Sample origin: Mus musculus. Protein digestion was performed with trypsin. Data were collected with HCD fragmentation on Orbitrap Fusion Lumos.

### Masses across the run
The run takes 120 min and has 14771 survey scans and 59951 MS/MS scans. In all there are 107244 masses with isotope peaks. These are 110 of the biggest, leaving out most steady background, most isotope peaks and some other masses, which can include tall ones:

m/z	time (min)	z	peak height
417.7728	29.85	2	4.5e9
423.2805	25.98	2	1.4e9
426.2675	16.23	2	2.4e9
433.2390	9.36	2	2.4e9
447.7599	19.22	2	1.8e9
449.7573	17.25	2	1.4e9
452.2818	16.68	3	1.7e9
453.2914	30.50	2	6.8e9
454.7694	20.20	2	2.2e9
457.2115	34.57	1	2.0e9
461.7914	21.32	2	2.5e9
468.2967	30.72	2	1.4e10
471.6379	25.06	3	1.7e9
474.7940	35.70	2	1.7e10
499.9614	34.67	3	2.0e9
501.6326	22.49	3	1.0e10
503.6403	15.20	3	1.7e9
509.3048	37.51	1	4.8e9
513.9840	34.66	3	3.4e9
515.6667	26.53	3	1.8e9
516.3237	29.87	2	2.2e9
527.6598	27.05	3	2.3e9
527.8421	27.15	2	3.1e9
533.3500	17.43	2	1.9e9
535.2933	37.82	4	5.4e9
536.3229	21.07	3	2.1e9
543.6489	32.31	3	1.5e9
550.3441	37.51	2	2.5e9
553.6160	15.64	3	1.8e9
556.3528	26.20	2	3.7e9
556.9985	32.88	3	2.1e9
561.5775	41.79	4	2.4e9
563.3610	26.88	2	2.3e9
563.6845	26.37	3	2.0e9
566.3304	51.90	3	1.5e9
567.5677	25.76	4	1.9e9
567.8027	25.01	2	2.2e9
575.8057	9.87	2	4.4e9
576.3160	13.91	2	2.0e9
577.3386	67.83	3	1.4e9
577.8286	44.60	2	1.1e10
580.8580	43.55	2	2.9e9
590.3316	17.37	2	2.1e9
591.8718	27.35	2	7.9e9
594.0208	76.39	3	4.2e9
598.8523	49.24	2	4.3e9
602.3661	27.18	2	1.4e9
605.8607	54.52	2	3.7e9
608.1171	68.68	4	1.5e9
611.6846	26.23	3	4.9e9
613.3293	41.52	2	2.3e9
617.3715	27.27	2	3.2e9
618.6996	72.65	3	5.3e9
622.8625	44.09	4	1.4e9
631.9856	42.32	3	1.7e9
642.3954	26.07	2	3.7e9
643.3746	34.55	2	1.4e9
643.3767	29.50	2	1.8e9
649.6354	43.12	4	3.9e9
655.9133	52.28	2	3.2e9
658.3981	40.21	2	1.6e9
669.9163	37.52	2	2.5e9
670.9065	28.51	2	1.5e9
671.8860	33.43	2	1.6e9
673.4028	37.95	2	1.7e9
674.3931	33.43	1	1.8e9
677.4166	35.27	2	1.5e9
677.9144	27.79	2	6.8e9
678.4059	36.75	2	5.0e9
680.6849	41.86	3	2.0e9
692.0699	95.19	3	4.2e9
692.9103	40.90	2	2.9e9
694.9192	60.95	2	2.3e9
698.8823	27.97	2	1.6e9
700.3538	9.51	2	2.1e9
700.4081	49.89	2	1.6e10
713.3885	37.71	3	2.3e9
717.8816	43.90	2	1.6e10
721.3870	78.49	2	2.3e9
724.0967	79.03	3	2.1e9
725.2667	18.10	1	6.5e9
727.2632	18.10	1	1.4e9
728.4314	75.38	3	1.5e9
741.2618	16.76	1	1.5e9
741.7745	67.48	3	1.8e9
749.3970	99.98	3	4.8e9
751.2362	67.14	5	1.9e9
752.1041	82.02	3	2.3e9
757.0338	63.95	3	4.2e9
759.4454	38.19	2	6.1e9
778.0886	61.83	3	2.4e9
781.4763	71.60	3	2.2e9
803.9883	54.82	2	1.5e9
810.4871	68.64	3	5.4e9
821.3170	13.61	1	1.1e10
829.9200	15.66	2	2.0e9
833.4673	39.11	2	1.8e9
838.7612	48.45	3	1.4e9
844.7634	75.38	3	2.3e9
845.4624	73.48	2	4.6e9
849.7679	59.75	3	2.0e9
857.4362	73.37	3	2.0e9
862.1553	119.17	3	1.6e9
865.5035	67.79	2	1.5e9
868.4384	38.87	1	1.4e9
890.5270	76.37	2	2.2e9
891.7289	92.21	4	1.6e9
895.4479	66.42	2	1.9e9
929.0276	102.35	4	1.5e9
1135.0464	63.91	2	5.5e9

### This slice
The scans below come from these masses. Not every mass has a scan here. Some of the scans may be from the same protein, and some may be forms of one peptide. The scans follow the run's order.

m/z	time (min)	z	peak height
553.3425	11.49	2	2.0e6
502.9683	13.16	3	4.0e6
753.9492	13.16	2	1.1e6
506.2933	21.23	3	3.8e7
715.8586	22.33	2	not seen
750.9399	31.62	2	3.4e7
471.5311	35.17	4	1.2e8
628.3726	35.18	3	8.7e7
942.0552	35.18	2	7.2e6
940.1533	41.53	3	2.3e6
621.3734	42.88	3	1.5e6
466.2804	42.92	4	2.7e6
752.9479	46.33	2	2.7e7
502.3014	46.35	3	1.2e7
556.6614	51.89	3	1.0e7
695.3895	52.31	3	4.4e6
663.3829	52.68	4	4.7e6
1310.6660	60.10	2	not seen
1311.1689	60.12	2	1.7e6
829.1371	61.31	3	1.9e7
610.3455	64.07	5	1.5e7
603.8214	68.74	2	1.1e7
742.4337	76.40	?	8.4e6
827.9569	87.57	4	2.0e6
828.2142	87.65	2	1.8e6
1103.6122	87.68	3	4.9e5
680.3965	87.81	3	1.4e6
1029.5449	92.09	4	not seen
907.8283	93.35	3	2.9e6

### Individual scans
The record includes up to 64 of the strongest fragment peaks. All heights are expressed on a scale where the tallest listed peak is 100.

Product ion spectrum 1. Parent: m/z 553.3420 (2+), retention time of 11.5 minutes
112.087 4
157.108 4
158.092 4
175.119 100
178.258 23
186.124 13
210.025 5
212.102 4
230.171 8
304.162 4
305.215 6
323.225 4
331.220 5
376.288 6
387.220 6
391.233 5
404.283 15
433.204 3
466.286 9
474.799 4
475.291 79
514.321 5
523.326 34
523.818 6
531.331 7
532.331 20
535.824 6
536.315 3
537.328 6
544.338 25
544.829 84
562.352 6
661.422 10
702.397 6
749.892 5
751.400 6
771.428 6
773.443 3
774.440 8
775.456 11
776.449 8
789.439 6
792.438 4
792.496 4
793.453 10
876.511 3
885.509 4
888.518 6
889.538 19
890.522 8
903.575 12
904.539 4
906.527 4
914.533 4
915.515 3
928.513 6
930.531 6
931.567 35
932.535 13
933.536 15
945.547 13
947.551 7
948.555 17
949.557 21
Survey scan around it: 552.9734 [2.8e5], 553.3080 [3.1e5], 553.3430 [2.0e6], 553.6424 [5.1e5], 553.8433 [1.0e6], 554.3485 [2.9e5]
Annotation:
175.119	y1
331.220	y2
702.397	y6
404.283	b1
562.352	b3
661.422	b4
931.567	b6
466.286	b6^2+
157.108	y1-H2O
158.092	y1-NH3
914.533	b6-NH3
376.288	a1
903.575	a6
544.829	precursor-NH3^2+
112.087	Imm-R-NH3
305.215	tag ion
Peptide matches: {"[TMTpro]-VTGVNRR": "firm, 98%"}

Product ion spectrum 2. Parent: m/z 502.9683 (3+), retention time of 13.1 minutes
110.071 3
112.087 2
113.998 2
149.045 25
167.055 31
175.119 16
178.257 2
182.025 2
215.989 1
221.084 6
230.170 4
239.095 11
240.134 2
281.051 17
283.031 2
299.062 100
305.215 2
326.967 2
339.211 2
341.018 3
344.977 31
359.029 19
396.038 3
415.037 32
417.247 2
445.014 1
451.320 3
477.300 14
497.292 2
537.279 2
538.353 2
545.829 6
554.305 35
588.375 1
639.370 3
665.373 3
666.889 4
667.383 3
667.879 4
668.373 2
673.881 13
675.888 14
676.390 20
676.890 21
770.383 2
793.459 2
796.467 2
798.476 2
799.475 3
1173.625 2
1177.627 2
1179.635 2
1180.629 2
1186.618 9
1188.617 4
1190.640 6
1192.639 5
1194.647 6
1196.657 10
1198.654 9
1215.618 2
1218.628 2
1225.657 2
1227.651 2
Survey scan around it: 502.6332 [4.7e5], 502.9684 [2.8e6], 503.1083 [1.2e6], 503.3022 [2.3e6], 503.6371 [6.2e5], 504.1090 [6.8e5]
Annotation:
175.119	y1
417.247	y3
554.305	y4
770.383	y6
477.300	b3^2+
545.829	b4^2+
666.889	b6^2+
537.279	y4-NH3
497.292	precursor-NH3^3+
110.071	Imm-H
112.087	Imm-R-NH3
305.215	tag ion
Peptide matches: {"[TMTpro]-K[TMTpro]TDHLER": "good, 95%"}

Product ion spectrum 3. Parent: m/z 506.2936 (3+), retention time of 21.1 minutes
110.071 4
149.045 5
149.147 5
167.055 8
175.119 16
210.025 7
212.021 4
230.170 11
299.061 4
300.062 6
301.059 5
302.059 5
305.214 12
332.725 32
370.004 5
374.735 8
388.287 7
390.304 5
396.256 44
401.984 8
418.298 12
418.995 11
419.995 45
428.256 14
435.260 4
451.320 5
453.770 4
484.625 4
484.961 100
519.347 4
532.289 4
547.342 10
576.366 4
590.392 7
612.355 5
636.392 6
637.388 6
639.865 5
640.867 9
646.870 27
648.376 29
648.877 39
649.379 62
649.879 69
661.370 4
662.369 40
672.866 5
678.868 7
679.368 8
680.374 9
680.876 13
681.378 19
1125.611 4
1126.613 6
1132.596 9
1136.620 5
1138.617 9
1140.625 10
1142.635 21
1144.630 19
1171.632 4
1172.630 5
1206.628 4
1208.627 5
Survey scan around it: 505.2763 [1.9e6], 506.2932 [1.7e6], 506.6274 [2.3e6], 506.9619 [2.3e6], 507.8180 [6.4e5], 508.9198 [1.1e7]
Annotation:
175.119	y1
428.256	y4^2+
418.298	b1
547.342	b2
662.369	b3
590.392	y2-NH3
396.256	y4-CH4SO^2+
390.304	a1
519.347	a2
484.961	precursor-CH4SO^3+
305.214	tag ion
Peptide matches: {"[TMTpro]-LEDTM[Oxidation]K[TMTpro]R": "good, 90%"}

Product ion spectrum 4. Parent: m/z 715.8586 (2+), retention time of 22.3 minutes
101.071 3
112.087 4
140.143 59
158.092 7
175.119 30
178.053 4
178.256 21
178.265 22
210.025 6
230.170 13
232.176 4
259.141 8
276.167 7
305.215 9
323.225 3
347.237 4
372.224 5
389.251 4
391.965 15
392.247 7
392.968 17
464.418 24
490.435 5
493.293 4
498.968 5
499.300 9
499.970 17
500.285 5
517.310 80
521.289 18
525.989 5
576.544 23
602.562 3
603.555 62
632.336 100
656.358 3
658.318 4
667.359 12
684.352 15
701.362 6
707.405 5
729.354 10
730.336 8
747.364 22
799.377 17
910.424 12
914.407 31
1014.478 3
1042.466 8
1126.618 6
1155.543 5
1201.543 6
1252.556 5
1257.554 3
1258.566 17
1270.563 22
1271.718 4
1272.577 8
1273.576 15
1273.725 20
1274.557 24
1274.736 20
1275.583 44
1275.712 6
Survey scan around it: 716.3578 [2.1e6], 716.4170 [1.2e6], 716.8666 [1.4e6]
Annotation:
175.119	y1
276.167	y2
389.251	y3
517.310	y4
632.336	y5
747.364	y6
910.424	y7
392.247	b1
521.289	b2
684.352	b3
799.377	b4
914.407	b5
1042.466	b6
1155.543	b7
158.092	y1-NH3
259.141	y2-NH3
372.224	y3-NH3
499.300	y4-H2O
500.285	y4-NH3
729.354	y6-H2O
730.336	y6-NH3
493.293	a2
656.358	a3
101.071	Imm-Q
112.087	Imm-R-NH3
305.215	tag ion
Peptide matches: {"[TMTpro]-SEYN[Deamidated]DQLTR": "firm, 99%"}

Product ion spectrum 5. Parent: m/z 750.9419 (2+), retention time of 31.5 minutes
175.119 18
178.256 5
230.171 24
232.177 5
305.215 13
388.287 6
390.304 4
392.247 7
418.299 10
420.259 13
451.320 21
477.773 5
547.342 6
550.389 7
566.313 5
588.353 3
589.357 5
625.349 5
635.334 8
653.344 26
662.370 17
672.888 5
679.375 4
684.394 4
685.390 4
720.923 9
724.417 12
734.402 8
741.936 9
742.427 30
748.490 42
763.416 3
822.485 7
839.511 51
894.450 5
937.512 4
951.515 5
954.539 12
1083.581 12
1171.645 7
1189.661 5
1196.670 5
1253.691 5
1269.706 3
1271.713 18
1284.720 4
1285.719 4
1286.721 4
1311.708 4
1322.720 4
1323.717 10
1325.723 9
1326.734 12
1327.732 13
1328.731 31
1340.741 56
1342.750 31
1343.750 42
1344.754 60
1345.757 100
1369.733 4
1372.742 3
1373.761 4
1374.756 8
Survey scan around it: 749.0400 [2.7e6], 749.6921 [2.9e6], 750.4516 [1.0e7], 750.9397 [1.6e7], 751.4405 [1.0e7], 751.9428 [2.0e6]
Against scan 3, the neutral mass is about 15.99 Da lighter. The peaks in common include that scan's b1, b2, b3 and y1. Shifted by that mass, divided by the ion's charge: scan 3's y4^2+ to 420.259.
Annotation:
175.119	y1
839.511	y4
420.259	y4^2+
954.539	y5
477.773	y5^2+
1083.581	y6
418.299	b1
547.342	b2
662.370	b3
763.416	b4
894.450	b5
822.485	y4-NH3
937.512	y5-NH3
390.304	a1
741.936	precursor-H2O^2+
742.427	precursor-NH3^2+
305.215	tag ion
Peptide matches: {"[TMTpro]-LEDTMK[TMTpro]R": "firm, 99%"}

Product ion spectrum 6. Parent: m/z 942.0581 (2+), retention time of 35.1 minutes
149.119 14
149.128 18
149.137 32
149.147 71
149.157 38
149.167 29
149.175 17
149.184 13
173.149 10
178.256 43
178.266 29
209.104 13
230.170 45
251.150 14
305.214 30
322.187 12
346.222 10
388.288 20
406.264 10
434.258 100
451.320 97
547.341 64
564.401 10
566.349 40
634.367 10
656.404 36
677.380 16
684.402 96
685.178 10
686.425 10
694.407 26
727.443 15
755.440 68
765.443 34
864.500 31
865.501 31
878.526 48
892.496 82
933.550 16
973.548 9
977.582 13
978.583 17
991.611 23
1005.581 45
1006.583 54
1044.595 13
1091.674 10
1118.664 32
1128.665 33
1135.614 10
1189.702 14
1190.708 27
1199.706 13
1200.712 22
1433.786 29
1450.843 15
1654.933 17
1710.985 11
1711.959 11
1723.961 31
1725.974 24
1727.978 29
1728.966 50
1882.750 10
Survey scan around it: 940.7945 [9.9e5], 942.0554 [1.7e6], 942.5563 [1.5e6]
Annotation:
451.320	y1
566.349	y2
694.407	y3
765.443	y4
878.526	y5
991.611	y6
1128.665	y7
1199.706	y8
434.258	b1
547.341	b2
684.402	b3
755.440	b4
892.496	b5
1005.581	b6
1118.664	b7
1189.702	b8
677.380	y3-NH3
406.264	a1
656.404	a3
727.443	a4
864.500	a5
977.582	a6
209.104	int(HA)
251.150	int(LH)
322.187	int(LHA)
305.214	tag ion
865.501	a5 iso1
1006.583	b6 iso1
Peptide matches: {"[TMTpro]-ELHAHLLAQDK[TMTpro]": "firm, 99%"}

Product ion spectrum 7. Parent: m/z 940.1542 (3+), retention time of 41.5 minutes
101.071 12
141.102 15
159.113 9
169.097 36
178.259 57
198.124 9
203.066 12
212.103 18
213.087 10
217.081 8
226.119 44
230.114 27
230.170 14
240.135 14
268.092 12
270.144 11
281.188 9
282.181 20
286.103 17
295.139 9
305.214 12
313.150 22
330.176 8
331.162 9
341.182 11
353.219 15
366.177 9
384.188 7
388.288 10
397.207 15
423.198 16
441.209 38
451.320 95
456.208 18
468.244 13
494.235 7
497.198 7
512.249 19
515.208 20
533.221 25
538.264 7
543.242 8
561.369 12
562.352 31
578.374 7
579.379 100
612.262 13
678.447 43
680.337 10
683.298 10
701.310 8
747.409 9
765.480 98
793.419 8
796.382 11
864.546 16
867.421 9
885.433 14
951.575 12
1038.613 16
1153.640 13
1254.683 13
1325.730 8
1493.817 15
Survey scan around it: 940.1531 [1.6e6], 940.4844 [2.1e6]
Annotation:
451.320	y1
579.379	y2
678.447	y3
765.480	y4
864.546	y5
951.575	y6
1038.613	y7
1153.640	y8
1254.683	y9
1325.730	y10
1493.817	y12
747.409	y12^2+
203.066	b2
533.221	b5
701.310	b7
885.433	b9
561.369	y2-H2O
562.352	y2-NH3
286.103	b3-H2O
515.208	b5-H2O
612.262	b6-H2O
683.298	b7-H2O
796.382	b8-H2O
867.421	b9-H2O
141.102	int(PA-CO)
169.097	int(PA)
198.124	int(PQ-CO)
212.103	int(TQ-H2O)
217.081	int(TD)
226.119	int(PQ)
230.114	int(TQ)
240.135	int(PAA)
270.144	int(TPA)
282.181	int(PAI)
295.139	int(PQS-H2O)
313.150	int(PQS)
331.162	int(TQT)
341.182	int(PAAT)
353.219	int(PAIA)
384.188	int(APQS)
441.209	int(PQSQ)
456.208	int(PAATD)
538.264	int(PQSQP)
543.242	int(PAATDS)
101.071	Imm-Q
305.214	tag ion
Peptide matches: {"DSTQTPAIAPQSQPAATDSSVSVQK[TMTpro]": "firm, 99%"}

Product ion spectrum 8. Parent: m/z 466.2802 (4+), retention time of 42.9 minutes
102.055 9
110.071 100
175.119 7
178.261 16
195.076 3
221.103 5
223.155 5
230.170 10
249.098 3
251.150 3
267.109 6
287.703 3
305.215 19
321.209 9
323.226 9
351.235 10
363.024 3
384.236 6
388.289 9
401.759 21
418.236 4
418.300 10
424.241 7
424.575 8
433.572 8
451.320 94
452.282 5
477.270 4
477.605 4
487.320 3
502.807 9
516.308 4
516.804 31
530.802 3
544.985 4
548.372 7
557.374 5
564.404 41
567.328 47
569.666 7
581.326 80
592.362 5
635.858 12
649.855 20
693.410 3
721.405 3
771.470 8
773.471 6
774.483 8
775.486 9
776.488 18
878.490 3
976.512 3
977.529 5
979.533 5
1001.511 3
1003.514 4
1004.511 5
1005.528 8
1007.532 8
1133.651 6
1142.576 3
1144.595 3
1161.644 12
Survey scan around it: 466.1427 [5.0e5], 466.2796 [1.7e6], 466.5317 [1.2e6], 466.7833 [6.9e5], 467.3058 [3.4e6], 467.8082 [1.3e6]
Annotation:
451.320	y1
564.404	y2
351.235	y3^2+
530.802	y6^2+
418.300	b1
287.703	b2^2+
401.759	b4^2+
452.282	b5^2+
516.804	b6^2+
1161.644	b7
581.326	b7^2+
649.855	b8^2+
433.572	b8^3+
635.858	y8-H2O^2+
557.374	b2-NH3
1133.651	a7
223.155	int(HL-CO)
249.098	int(EH-H2O)
251.150	int(HL)
267.109	int(EH)
102.055	Imm-E
110.071	Imm-H
305.215	tag ion
Peptide matches: {"[TMTpro]-IRLDTEEHLK[TMTpro]": "firm, 99%"}

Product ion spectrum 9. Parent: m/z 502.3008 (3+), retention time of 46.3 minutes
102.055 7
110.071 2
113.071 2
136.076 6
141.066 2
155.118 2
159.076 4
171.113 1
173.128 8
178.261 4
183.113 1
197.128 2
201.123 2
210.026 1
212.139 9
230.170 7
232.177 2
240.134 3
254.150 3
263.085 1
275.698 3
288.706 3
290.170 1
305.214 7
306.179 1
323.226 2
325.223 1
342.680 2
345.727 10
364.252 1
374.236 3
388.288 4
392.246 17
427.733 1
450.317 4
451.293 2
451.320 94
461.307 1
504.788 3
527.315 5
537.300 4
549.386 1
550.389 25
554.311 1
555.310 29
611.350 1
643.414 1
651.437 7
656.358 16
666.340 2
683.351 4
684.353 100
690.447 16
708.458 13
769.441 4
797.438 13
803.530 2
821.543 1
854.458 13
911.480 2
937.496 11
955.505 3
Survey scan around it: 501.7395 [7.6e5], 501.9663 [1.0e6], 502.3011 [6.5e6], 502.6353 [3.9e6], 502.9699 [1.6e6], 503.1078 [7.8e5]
Annotation:
451.320	y1
550.389	y2
275.698	y2^2+
651.437	y3
708.458	y4
821.543	y5
392.246	b1
555.310	b2
684.353	b3
797.438	b4
854.458	b5
955.505	b6
690.447	y4-H2O
345.727	y4-H2O^2+
803.530	y5-H2O
537.300	b2-H2O
666.340	b3-H2O
937.496	b6-H2O
364.252	a1
527.315	a2
656.358	a3
769.441	a4
141.066	int(GT-H2O)
159.076	int(GT)
171.113	int(IG)
173.128	int(TV-CO)
183.113	int(TV-H2O)
201.123	int(TV)
102.055	Imm-E
136.076	Imm-Y
305.214	tag ion
Peptide matches: {"[TMTpro]-SYEIGTVK[TMTpro]": "firm, 99%"}

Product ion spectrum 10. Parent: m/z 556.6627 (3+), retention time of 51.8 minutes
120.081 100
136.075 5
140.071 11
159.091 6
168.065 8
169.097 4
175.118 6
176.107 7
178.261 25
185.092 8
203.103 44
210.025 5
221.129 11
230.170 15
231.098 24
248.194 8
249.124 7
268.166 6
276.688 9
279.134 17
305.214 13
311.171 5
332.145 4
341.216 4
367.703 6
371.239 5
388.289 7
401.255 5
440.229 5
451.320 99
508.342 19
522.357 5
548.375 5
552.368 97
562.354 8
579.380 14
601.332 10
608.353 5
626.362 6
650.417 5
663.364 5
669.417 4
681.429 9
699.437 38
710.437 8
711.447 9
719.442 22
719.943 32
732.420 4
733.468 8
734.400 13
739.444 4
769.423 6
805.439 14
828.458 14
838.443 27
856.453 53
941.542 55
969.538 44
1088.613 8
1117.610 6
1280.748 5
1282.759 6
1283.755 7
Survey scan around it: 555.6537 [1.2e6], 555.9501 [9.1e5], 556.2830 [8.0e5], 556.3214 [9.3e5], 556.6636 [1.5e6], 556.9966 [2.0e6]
Annotation:
451.320	y1
552.368	y2
276.688	y2^2+
699.437	y3
719.442	y10^2+
231.098	b2
332.145	b3
601.332	b5
769.423	b7
856.453	b8
969.538	b9
681.429	y3-H2O
341.216	y3-H2O^2+
710.437	y10-H2O^2+
838.443	b8-H2O
203.103	a2
828.458	a8
941.542	a9
169.097	int(PA)
221.129	int(FT-CO)
249.124	int(FT)
371.239	int(TIR)
120.081	Imm-F
305.214	tag ion
719.943	y10^2+ iso1
Peptide matches: {"TETIRPASIFTK[TMTpro]": "firm, 99%"}

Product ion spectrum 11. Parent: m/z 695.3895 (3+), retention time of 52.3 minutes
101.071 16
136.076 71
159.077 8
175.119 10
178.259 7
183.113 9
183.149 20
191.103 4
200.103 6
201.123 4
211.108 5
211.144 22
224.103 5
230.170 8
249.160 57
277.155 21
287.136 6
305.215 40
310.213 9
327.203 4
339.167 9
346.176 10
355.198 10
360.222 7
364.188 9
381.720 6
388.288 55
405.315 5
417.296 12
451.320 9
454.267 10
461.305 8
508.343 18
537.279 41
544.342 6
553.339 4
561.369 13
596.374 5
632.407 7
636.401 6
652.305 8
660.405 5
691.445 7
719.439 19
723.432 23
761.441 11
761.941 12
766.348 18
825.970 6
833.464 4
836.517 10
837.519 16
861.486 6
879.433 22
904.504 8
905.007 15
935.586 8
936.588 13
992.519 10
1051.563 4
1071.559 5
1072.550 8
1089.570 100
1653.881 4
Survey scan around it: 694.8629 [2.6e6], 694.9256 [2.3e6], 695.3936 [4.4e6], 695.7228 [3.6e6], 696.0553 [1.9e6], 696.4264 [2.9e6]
Annotation:
175.119	y1
537.279	y4
652.305	y5
766.348	y6
879.433	y7
992.519	y8
1089.570	y9
761.441	y10^2+
904.504	y13^2+
277.155	b2
364.188	b3
1071.559	y9-H2O
1072.550	y9-NH3
346.176	b3-H2O
249.160	a2
159.077	int(SA)
183.113	int(LS-H2O)
183.149	int(PL-CO)
200.103	int(AQ)
201.123	int(LS)
211.144	int(PL)
287.136	int(SAQ)
561.369	int(QK[TMTpro])
632.407	int(AQK[TMTpro])
719.439	int(SAQK[TMTpro])
101.071	Imm-Q
136.076	Imm-Y
305.215	tag ion
761.941	y10^2+ iso1
905.007	y13^2+ iso1
Peptide matches: {"YLSAQK[TMTpro]PLLNDSQFR": "firm, 99%"}

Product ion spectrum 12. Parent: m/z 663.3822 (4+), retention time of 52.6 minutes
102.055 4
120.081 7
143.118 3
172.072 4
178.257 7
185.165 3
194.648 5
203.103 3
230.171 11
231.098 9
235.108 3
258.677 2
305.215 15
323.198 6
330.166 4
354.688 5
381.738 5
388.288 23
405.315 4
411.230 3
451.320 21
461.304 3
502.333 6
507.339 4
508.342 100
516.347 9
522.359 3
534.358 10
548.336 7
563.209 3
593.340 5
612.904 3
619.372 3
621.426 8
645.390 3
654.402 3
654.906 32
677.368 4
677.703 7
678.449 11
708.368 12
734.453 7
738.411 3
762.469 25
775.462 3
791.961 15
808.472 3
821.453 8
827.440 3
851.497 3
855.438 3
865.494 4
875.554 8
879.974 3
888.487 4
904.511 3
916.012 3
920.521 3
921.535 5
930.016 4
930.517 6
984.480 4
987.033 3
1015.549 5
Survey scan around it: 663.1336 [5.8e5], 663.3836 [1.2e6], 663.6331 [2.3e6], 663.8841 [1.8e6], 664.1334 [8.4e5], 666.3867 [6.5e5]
Annotation:
451.320	y1
508.342	y2
621.426	y3
678.449	y4
921.535	y6
808.472	y9^2+
888.487	y10^2+
534.358	b2
762.469	b4
381.738	b4^2+
875.554	b5
734.453	b7^2+
791.961	b8^2+
865.494	b9^2+
930.016	b10^2+
987.033	b11^2+
1015.549	b12^2+
677.368	b12^3+
775.462	y5-NH3
904.511	y6-NH3
879.974	y10-NH3^2+
516.347	b2-H2O
258.677	b2-H2O^2+
645.390	b3-H2O
323.198	b3-H2O^2+
405.315	a1
172.072	int(NG)
203.103	int(TE-CO)
231.098	int(TE)
330.166	int(TEV)
548.336	int(K[TMTpro]D)
593.340	int(C[Carbamidomethyl]K[TMTpro])
708.368	int(C[Carbamidomethyl]K[TMTpro]D)
821.453	int(LC[Carbamidomethyl]K[TMTpro]D)
855.438	int(C[Carbamidomethyl]K[TMTpro]DF)
102.055	Imm-E
120.081	Imm-F
305.215	tag ion
677.703	b12^3+ iso1
930.517	b10^2+ iso1
Peptide matches: {"K[TMTpro]TEVLC[Carbamidomethyl]K[TMTpro]DFENGIGK[TMTpro]": "good, 85%", "[TMTpro]-KTEVLC[Carbamidomethyl]K[TMTpro]DFENGIGK[TMTpro]": "speculative, 15%"}

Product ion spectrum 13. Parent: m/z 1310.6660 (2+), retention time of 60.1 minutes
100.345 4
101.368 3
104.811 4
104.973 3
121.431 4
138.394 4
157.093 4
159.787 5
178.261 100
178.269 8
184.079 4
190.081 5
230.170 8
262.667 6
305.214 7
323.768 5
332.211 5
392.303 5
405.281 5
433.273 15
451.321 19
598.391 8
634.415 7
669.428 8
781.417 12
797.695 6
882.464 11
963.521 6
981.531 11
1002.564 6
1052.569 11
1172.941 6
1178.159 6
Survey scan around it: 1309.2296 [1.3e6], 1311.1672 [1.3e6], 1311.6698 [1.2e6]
Annotation:
451.321	y1
598.391	y2
669.428	y3
433.273	b1
781.417	b4
882.464	b5
981.531	b6
1052.569	b7
963.521	b6-H2O
405.281	a1
305.214	tag ion
Peptide matches: {"[TMTpro]-QYGQTVATYESC[Carbamidomethyl]STAAFK[TMTpro]": "good, 90%"}

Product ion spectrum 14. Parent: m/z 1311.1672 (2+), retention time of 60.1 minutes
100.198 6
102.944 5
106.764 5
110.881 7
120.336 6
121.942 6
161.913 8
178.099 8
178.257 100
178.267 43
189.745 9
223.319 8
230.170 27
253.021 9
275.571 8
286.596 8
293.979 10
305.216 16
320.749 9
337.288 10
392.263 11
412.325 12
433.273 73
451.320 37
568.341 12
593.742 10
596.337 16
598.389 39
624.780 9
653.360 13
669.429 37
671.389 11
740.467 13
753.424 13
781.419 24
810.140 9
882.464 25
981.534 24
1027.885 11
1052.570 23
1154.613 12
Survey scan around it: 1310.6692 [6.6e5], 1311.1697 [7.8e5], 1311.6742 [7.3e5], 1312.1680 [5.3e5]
Annotation:
451.320	y1
598.389	y2
669.429	y3
740.467	y4
433.273	b1
596.337	b2
653.360	b3
781.419	b4
882.464	b5
981.534	b6
1052.570	b7
568.341	a2
753.424	a4
305.216	tag ion
Peptide matches: {"[TMTpro]-QYGQTVATYESC[Carbamidomethyl]STAAFK[TMTpro] selected as M+1": "firm, 99%"}

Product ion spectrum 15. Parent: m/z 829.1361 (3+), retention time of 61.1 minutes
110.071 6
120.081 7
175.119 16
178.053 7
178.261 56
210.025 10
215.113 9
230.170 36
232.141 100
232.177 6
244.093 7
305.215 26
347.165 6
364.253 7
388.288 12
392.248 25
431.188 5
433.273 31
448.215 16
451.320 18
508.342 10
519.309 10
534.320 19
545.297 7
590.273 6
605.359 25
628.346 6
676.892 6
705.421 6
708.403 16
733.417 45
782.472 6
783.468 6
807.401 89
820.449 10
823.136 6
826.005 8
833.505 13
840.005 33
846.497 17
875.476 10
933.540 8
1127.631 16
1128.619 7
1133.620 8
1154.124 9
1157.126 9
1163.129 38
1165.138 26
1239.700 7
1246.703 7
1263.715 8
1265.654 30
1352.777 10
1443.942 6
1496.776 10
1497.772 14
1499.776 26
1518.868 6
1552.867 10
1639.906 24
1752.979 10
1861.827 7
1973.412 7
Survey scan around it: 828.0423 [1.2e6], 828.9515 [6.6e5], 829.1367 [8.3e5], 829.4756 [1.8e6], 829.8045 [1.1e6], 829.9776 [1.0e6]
Annotation:
175.119	y1
232.141	y2
347.165	y3
448.215	y4
807.401	y7
1239.700	y8
1352.777	y9
676.892	y9^2+
1552.867	y11
1639.906	y12
820.449	y12^2+
1752.979	y13
433.273	b1
534.320	b2
605.359	b3
733.417	b4
846.497	b5
933.540	b6
1133.620	b8
1246.703	b9
840.005	b10^2+
1127.631	b15^2+
215.113	y2-NH3
431.188	y4-NH3
705.421	a4
823.136	precursor-H2O^3+
305.215	tag ion
Peptide matches: {"[TMTpro]-QTAQISAELK[TMTpro]PYVTDGR": "firm, 99%"}

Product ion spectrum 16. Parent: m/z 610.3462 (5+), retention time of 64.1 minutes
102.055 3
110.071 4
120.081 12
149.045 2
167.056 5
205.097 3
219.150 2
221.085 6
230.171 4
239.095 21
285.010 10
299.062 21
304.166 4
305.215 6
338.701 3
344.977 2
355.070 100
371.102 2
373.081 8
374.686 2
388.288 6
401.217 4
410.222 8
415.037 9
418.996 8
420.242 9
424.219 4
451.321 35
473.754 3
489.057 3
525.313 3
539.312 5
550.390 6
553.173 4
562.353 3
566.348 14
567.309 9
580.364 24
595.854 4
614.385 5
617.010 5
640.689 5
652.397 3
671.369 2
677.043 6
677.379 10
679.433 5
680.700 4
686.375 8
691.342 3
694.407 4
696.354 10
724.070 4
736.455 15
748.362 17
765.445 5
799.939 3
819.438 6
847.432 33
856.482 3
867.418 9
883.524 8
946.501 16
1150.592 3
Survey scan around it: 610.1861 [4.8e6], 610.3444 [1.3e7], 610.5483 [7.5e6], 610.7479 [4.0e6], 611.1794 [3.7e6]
Against scan 6, the neutral mass is about 1164.59 Da heavier. Shared peaks include that scan's y1, y2, y3 and y4.
Annotation:
451.321	y1
566.348	y2
694.407	y3
765.445	y4
420.242	b1
567.309	b2
696.354	b3
867.418	b5
799.939	b9^2+
856.482	b10^2+
617.010	b11^3+
640.689	b12^3+
686.375	b13^3+
724.070	b14^3+
677.379	y3-NH3
338.701	y3-H2O^2+
539.312	a2
102.055	Imm-E
110.071	Imm-H
120.081	Imm-F
305.215	tag ion
Peptide matches: {"[TMTpro]-DFENGIGK[TMTpro]ELHAHLLAQDK[TMTpro]": "firm, 99%"}

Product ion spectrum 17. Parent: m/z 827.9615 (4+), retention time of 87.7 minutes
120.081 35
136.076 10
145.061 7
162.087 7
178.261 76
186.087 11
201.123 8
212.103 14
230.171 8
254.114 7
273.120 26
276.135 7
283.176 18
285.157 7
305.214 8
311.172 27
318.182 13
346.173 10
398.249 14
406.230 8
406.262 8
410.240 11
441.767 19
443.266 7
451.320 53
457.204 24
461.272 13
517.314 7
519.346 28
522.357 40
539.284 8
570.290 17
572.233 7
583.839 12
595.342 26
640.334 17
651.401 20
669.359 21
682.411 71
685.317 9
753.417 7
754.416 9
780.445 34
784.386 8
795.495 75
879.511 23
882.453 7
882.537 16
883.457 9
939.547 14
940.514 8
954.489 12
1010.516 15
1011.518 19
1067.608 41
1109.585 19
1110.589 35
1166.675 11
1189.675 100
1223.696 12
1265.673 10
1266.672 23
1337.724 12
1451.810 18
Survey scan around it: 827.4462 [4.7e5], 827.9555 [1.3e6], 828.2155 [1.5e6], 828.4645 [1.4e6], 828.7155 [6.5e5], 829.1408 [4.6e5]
Annotation:
451.320	y1
522.357	y2
651.401	y3
780.445	y4
879.511	y5
1189.675	y9
595.342	y9^2+
406.262	b1
519.346	b2
682.411	b3
795.495	b4
939.547	b6
1067.608	b7
1166.675	b8
1223.696	b9
1451.810	b11
145.061	int(SG)
186.087	int(GQ)
201.123	int(IS)
212.103	int(PGG)
273.120	int(SGQ)
285.157	int(GQV)
311.172	int(VPGG)
410.240	int(PGGVV)
457.204	int(PSSGQ)
539.284	int(PGGVVE)
570.290	int(PSSGQL)
136.076	Imm-Y
305.214	tag ion
Peptide matches: {"[TMTpro]-TIYISGQVGLDPSSGQLVPGGVVEEAK[TMTpro]": "firm, 99%"}

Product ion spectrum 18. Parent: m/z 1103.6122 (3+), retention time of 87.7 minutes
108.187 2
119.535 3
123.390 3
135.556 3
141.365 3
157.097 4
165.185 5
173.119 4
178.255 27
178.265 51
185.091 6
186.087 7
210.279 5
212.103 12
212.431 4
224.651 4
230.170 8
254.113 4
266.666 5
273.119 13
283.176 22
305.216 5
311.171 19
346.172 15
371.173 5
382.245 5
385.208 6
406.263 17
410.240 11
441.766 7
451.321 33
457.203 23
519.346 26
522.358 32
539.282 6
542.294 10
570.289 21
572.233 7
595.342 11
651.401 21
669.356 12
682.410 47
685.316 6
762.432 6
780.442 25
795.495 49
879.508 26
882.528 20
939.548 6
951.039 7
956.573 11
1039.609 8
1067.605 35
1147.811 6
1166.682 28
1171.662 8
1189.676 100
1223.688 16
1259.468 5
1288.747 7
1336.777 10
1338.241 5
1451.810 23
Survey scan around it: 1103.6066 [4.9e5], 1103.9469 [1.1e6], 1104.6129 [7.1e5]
The same neutral mass as scan 17, at another charge and at about the same time. Recurring here: that scan's b11, y1, y2, y3, y4, y5, y9 and y9^2+.
Annotation:
451.321	y1
522.358	y2
651.401	y3
780.442	y4
879.508	y5
1189.676	y9
595.342	y9^2+
1288.747	y10
406.263	b1
519.346	b2
682.410	b3
795.495	b4
882.528	b5
939.548	b6
1067.605	b7
1166.682	b8
1223.688	b9
1336.777	b10
1451.810	b11
762.432	y4-H2O
1171.662	y9-H2O
1039.609	a7
157.097	int(VG)
185.091	int(PS)
186.087	int(GQ)
212.103	int(PGG)
273.119	int(SGQ)
311.171	int(VPGG)
385.208	int(VGLD)
410.240	int(PGGVV)
457.203	int(PSSGQ)
539.282	int(PGGVVE)
570.289	int(PSSGQL)
305.216	tag ion
Peptide matches: {"[TMTpro]-TIYISGQVGLDPSSGQLVPGGVVEEAK[TMTpro]": "firm, 99%"}

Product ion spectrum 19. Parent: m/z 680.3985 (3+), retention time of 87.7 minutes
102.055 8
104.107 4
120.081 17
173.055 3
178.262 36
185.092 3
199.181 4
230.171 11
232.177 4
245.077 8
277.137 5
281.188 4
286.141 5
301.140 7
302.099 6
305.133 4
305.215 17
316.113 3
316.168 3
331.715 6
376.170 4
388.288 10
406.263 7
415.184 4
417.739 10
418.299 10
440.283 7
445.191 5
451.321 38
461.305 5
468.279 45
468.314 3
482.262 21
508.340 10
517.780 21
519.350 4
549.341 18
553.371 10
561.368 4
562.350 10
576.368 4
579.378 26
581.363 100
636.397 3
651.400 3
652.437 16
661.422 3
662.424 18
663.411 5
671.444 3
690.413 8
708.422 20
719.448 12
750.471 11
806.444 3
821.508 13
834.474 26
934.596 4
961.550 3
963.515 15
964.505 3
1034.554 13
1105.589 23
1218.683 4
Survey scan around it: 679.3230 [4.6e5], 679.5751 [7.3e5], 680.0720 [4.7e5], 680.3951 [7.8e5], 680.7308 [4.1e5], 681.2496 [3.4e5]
Annotation:
451.321	y1
579.378	y2
708.422	y3
821.508	y4
934.596	y5
418.299	b1
549.341	b2
662.424	b3
719.448	b4
834.474	b5
963.515	b6
1034.554	b7
1105.589	b8
1218.683	b9
561.368	y2-H2O
562.350	y2-NH3
690.413	y3-H2O
286.141	int(LGD)
302.099	int(GDE)
316.113	int(DEA)
415.184	int(LGDE)
102.055	Imm-E
305.215	tag ion
Peptide matches: {"[TMTpro]-IMLGDEAALLEQK[TMTpro]": "firm, 99%"}

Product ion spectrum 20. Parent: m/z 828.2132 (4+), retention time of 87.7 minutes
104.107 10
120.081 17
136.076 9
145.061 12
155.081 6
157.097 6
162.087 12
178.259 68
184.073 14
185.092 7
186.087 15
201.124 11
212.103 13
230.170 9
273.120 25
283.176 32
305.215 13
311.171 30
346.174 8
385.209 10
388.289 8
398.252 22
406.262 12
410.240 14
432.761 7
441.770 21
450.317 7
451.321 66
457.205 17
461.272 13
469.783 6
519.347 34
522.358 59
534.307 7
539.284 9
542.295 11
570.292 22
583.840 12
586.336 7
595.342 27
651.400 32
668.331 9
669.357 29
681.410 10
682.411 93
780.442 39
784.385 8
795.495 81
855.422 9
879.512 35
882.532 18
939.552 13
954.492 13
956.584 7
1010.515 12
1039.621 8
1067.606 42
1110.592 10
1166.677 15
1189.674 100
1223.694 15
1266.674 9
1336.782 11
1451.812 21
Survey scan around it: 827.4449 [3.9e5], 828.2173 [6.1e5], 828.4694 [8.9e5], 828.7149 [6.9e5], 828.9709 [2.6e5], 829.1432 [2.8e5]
Annotation:
451.321	y1
522.358	y2
651.400	y3
780.442	y4
879.512	y5
1189.674	y9
595.342	y9^2+
406.262	b1
519.347	b2
682.411	b3
795.495	b4
882.532	b5
939.552	b6
1067.606	b7
1166.677	b8
1223.694	b9
1336.782	b10
1451.812	b11
586.336	y9-H2O^2+
145.061	int(SG)
155.081	int(PG)
157.097	int(VG)
185.092	int(PS)
186.087	int(GQ)
201.124	int(IS)
212.103	int(PGG)
273.120	int(SGQ)
311.171	int(VPGG)
385.209	int(VGLD)
410.240	int(PGGVV)
457.205	int(PSSGQ)
539.284	int(PGGVVE)
570.292	int(PSSGQL)
136.076	Imm-Y
305.215	tag ion
Peptide matches: {"[TMTpro]-TIYISGQVGLDPSSGQLVPGGVVEEAK[TMTpro] selected as M+1": "firm, 99%"}

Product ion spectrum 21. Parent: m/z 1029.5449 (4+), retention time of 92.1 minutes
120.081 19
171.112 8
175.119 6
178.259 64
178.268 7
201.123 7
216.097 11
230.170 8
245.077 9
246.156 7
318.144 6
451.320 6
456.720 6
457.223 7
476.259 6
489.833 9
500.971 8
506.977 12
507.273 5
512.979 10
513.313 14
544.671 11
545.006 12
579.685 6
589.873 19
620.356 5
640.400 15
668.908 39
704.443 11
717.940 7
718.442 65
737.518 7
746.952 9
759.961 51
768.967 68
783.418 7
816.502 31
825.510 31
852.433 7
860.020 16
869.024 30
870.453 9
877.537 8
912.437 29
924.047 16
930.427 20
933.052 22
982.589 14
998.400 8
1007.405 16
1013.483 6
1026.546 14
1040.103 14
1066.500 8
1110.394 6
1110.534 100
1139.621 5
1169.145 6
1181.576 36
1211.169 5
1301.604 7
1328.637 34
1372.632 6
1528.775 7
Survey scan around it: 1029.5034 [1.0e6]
Annotation:
175.119	y1
246.156	y2
912.437	y8
456.720	y8^2+
1013.483	y9
1110.534	y10
1181.576	y11
1328.637	y12
737.518	b1
489.833	b3^2+
589.873	b5^2+
640.400	b6^2+
668.908	b7^2+
718.442	b8^2+
768.967	b9^2+
825.510	b10^2+
869.024	b11^2+
933.052	b12^2+
982.589	b13^2+
1040.103	b14^2+
1169.145	b16^2+
1066.500	y19-H2O^2+
759.961	b9-H2O^2+
816.502	b10-H2O^2+
860.020	b11-H2O^2+
924.047	b12-H2O^2+
201.123	int(VT)
216.097	int(SQ)
245.077	int(DE)
120.081	Imm-F
457.223	y8^2+ iso1
Peptide matches: {"[TMTpro]-K[TMTpro]LQAETGVTISQVDEETFSIFAPTPTAMHEAR selected as M+2": "firm, 99%"}

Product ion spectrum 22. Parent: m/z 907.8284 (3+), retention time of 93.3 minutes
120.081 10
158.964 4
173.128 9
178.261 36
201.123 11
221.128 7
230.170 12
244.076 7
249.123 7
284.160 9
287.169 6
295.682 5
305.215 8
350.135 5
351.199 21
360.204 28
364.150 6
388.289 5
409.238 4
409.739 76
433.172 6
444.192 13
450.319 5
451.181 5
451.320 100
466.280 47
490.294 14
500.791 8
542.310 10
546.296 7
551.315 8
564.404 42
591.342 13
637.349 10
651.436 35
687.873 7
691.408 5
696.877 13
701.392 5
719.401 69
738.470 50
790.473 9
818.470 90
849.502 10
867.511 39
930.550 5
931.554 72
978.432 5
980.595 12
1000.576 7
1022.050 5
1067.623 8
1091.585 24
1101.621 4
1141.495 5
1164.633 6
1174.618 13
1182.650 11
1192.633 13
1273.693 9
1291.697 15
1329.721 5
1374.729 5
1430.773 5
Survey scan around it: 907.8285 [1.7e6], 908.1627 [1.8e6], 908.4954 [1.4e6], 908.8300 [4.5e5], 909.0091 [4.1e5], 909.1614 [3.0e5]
Annotation:
451.320	y1
564.404	y2
651.436	y3
738.470	y4
867.511	y5
980.595	y6
1067.623	y7
1182.650	y8
1329.721	y9
1430.773	y10
490.294	b2
591.342	b3
719.401	b4
818.470	b5
931.554	b6
1091.585	b7
1192.633	b8
1291.697	b9
849.502	y5-H2O
1164.633	y8-H2O
701.392	b4-H2O
1174.618	b8-H2O
1273.693	b9-H2O
1374.729	b10-H2O
691.408	a4
790.473	a5
173.128	int(TV-CO)
201.123	int(TV)
221.128	int(TF-CO)
249.123	int(TF)
350.135	int(FDS)
364.150	int(TFD)
451.181	int(TFDS)
120.081	Imm-F
305.215	tag ion
Peptide matches: {"[TMTpro]-GQTQVLC[Carbamidomethyl]TVTFDSLESSIK[TMTpro]": "firm, 99%"}

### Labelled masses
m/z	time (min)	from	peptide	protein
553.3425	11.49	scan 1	[TMTpro]-VTGVNRR	Pnpt1
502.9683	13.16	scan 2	[TMTpro]-K[TMTpro]TDHLER	Oxnad1
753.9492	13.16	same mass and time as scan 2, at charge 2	[TMTpro]-K[TMTpro]TDHLER	Oxnad1
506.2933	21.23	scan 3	[TMTpro]-LEDTM[Oxidation]K[TMTpro]R	Cpt2
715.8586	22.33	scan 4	[TMTpro]-SEYN[Deamidated]DQLTR	Cpt2
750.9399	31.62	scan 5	[TMTpro]-LEDTMK[TMTpro]R	Cpt2
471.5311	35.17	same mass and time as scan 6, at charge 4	[TMTpro]-ELHAHLLAQDK[TMTpro]	Cpt2
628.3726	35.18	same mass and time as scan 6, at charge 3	[TMTpro]-ELHAHLLAQDK[TMTpro]	Cpt2
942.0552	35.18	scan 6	[TMTpro]-ELHAHLLAQDK[TMTpro]	Cpt2
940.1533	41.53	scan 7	DSTQTPAIAPQSQPAATDSSVSVQK[TMTpro]	Cpt2
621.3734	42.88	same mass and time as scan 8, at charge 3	[TMTpro]-IRLDTEEHLK[TMTpro]	Pnpt1
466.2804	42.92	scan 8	[TMTpro]-IRLDTEEHLK[TMTpro]	Pnpt1
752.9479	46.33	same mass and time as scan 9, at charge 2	[TMTpro]-SYEIGTVK[TMTpro]	Oxnad1
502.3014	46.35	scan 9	[TMTpro]-SYEIGTVK[TMTpro]	Oxnad1
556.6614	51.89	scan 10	TETIRPASIFTK[TMTpro]	Cpt2
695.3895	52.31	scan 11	YLSAQK[TMTpro]PLLNDSQFR	Cpt2
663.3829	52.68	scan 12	K[TMTpro]TEVLC[Carbamidomethyl]K[TMTpro]DFENGIGK[TMTpro] (site uncertain)	Cpt2
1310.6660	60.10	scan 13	[TMTpro]-QYGQTVATYESC[Carbamidomethyl]STAAFK[TMTpro]	Cpt2
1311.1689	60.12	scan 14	[TMTpro]-QYGQTVATYESC[Carbamidomethyl]STAAFK[TMTpro] selected as M+1	Cpt2
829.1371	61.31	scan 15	[TMTpro]-QTAQISAELK[TMTpro]PYVTDGR	Oxnad1
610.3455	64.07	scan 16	[TMTpro]-DFENGIGK[TMTpro]ELHAHLLAQDK[TMTpro]	Cpt2
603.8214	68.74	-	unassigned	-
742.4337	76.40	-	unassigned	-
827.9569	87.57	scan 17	[TMTpro]-TIYISGQVGLDPSSGQLVPGGVVEEAK[TMTpro]	Rida
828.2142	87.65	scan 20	[TMTpro]-TIYISGQVGLDPSSGQLVPGGVVEEAK[TMTpro] selected as M+1	Rida
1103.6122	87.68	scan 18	[TMTpro]-TIYISGQVGLDPSSGQLVPGGVVEEAK[TMTpro]	Rida
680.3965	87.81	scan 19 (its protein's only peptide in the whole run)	[TMTpro]-IMLGDEAALLEQK[TMTpro]	Nup85 (rests on one peptide)
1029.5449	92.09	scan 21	[TMTpro]-K[TMTpro]LQAETGVTISQVDEETFSIFAPTPTAMHEAR selected as M+2	Pnpt1
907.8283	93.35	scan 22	[TMTpro]-GQTQVLC[Carbamidomethyl]TVTFDSLESSIK[TMTpro]	Pnpt1

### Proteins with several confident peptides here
- Scans 1, 8, 21 and 22: 4 peptides of Polyribonucleotide nucleotidyltransferase 1, mitochondrial (Pnpt1, Q8K1R3). These scans cover residues 316-325, 389-407, 440-446 and 630-661 of its 783 residues.
- Scans 2, 9 and 15: 3 peptides of Oxidoreductase NAD-binding domain-containing protein 1 (Oxnad1, Q8VE38). These scans cover residues 46-52, 203-210 and 247-263 of its 311 residues.
- Scans 3, 4, 5, 6, 7, 10, 11, 12, 13, 14 and 16: 9 peptides of Carnitine O-palmitoyltransferase 2, mitochondrial (Cpt2, P52825). These scans cover residues 57-104, 143-151, 390-414, 478-495 and 499-510 of its 658 residues.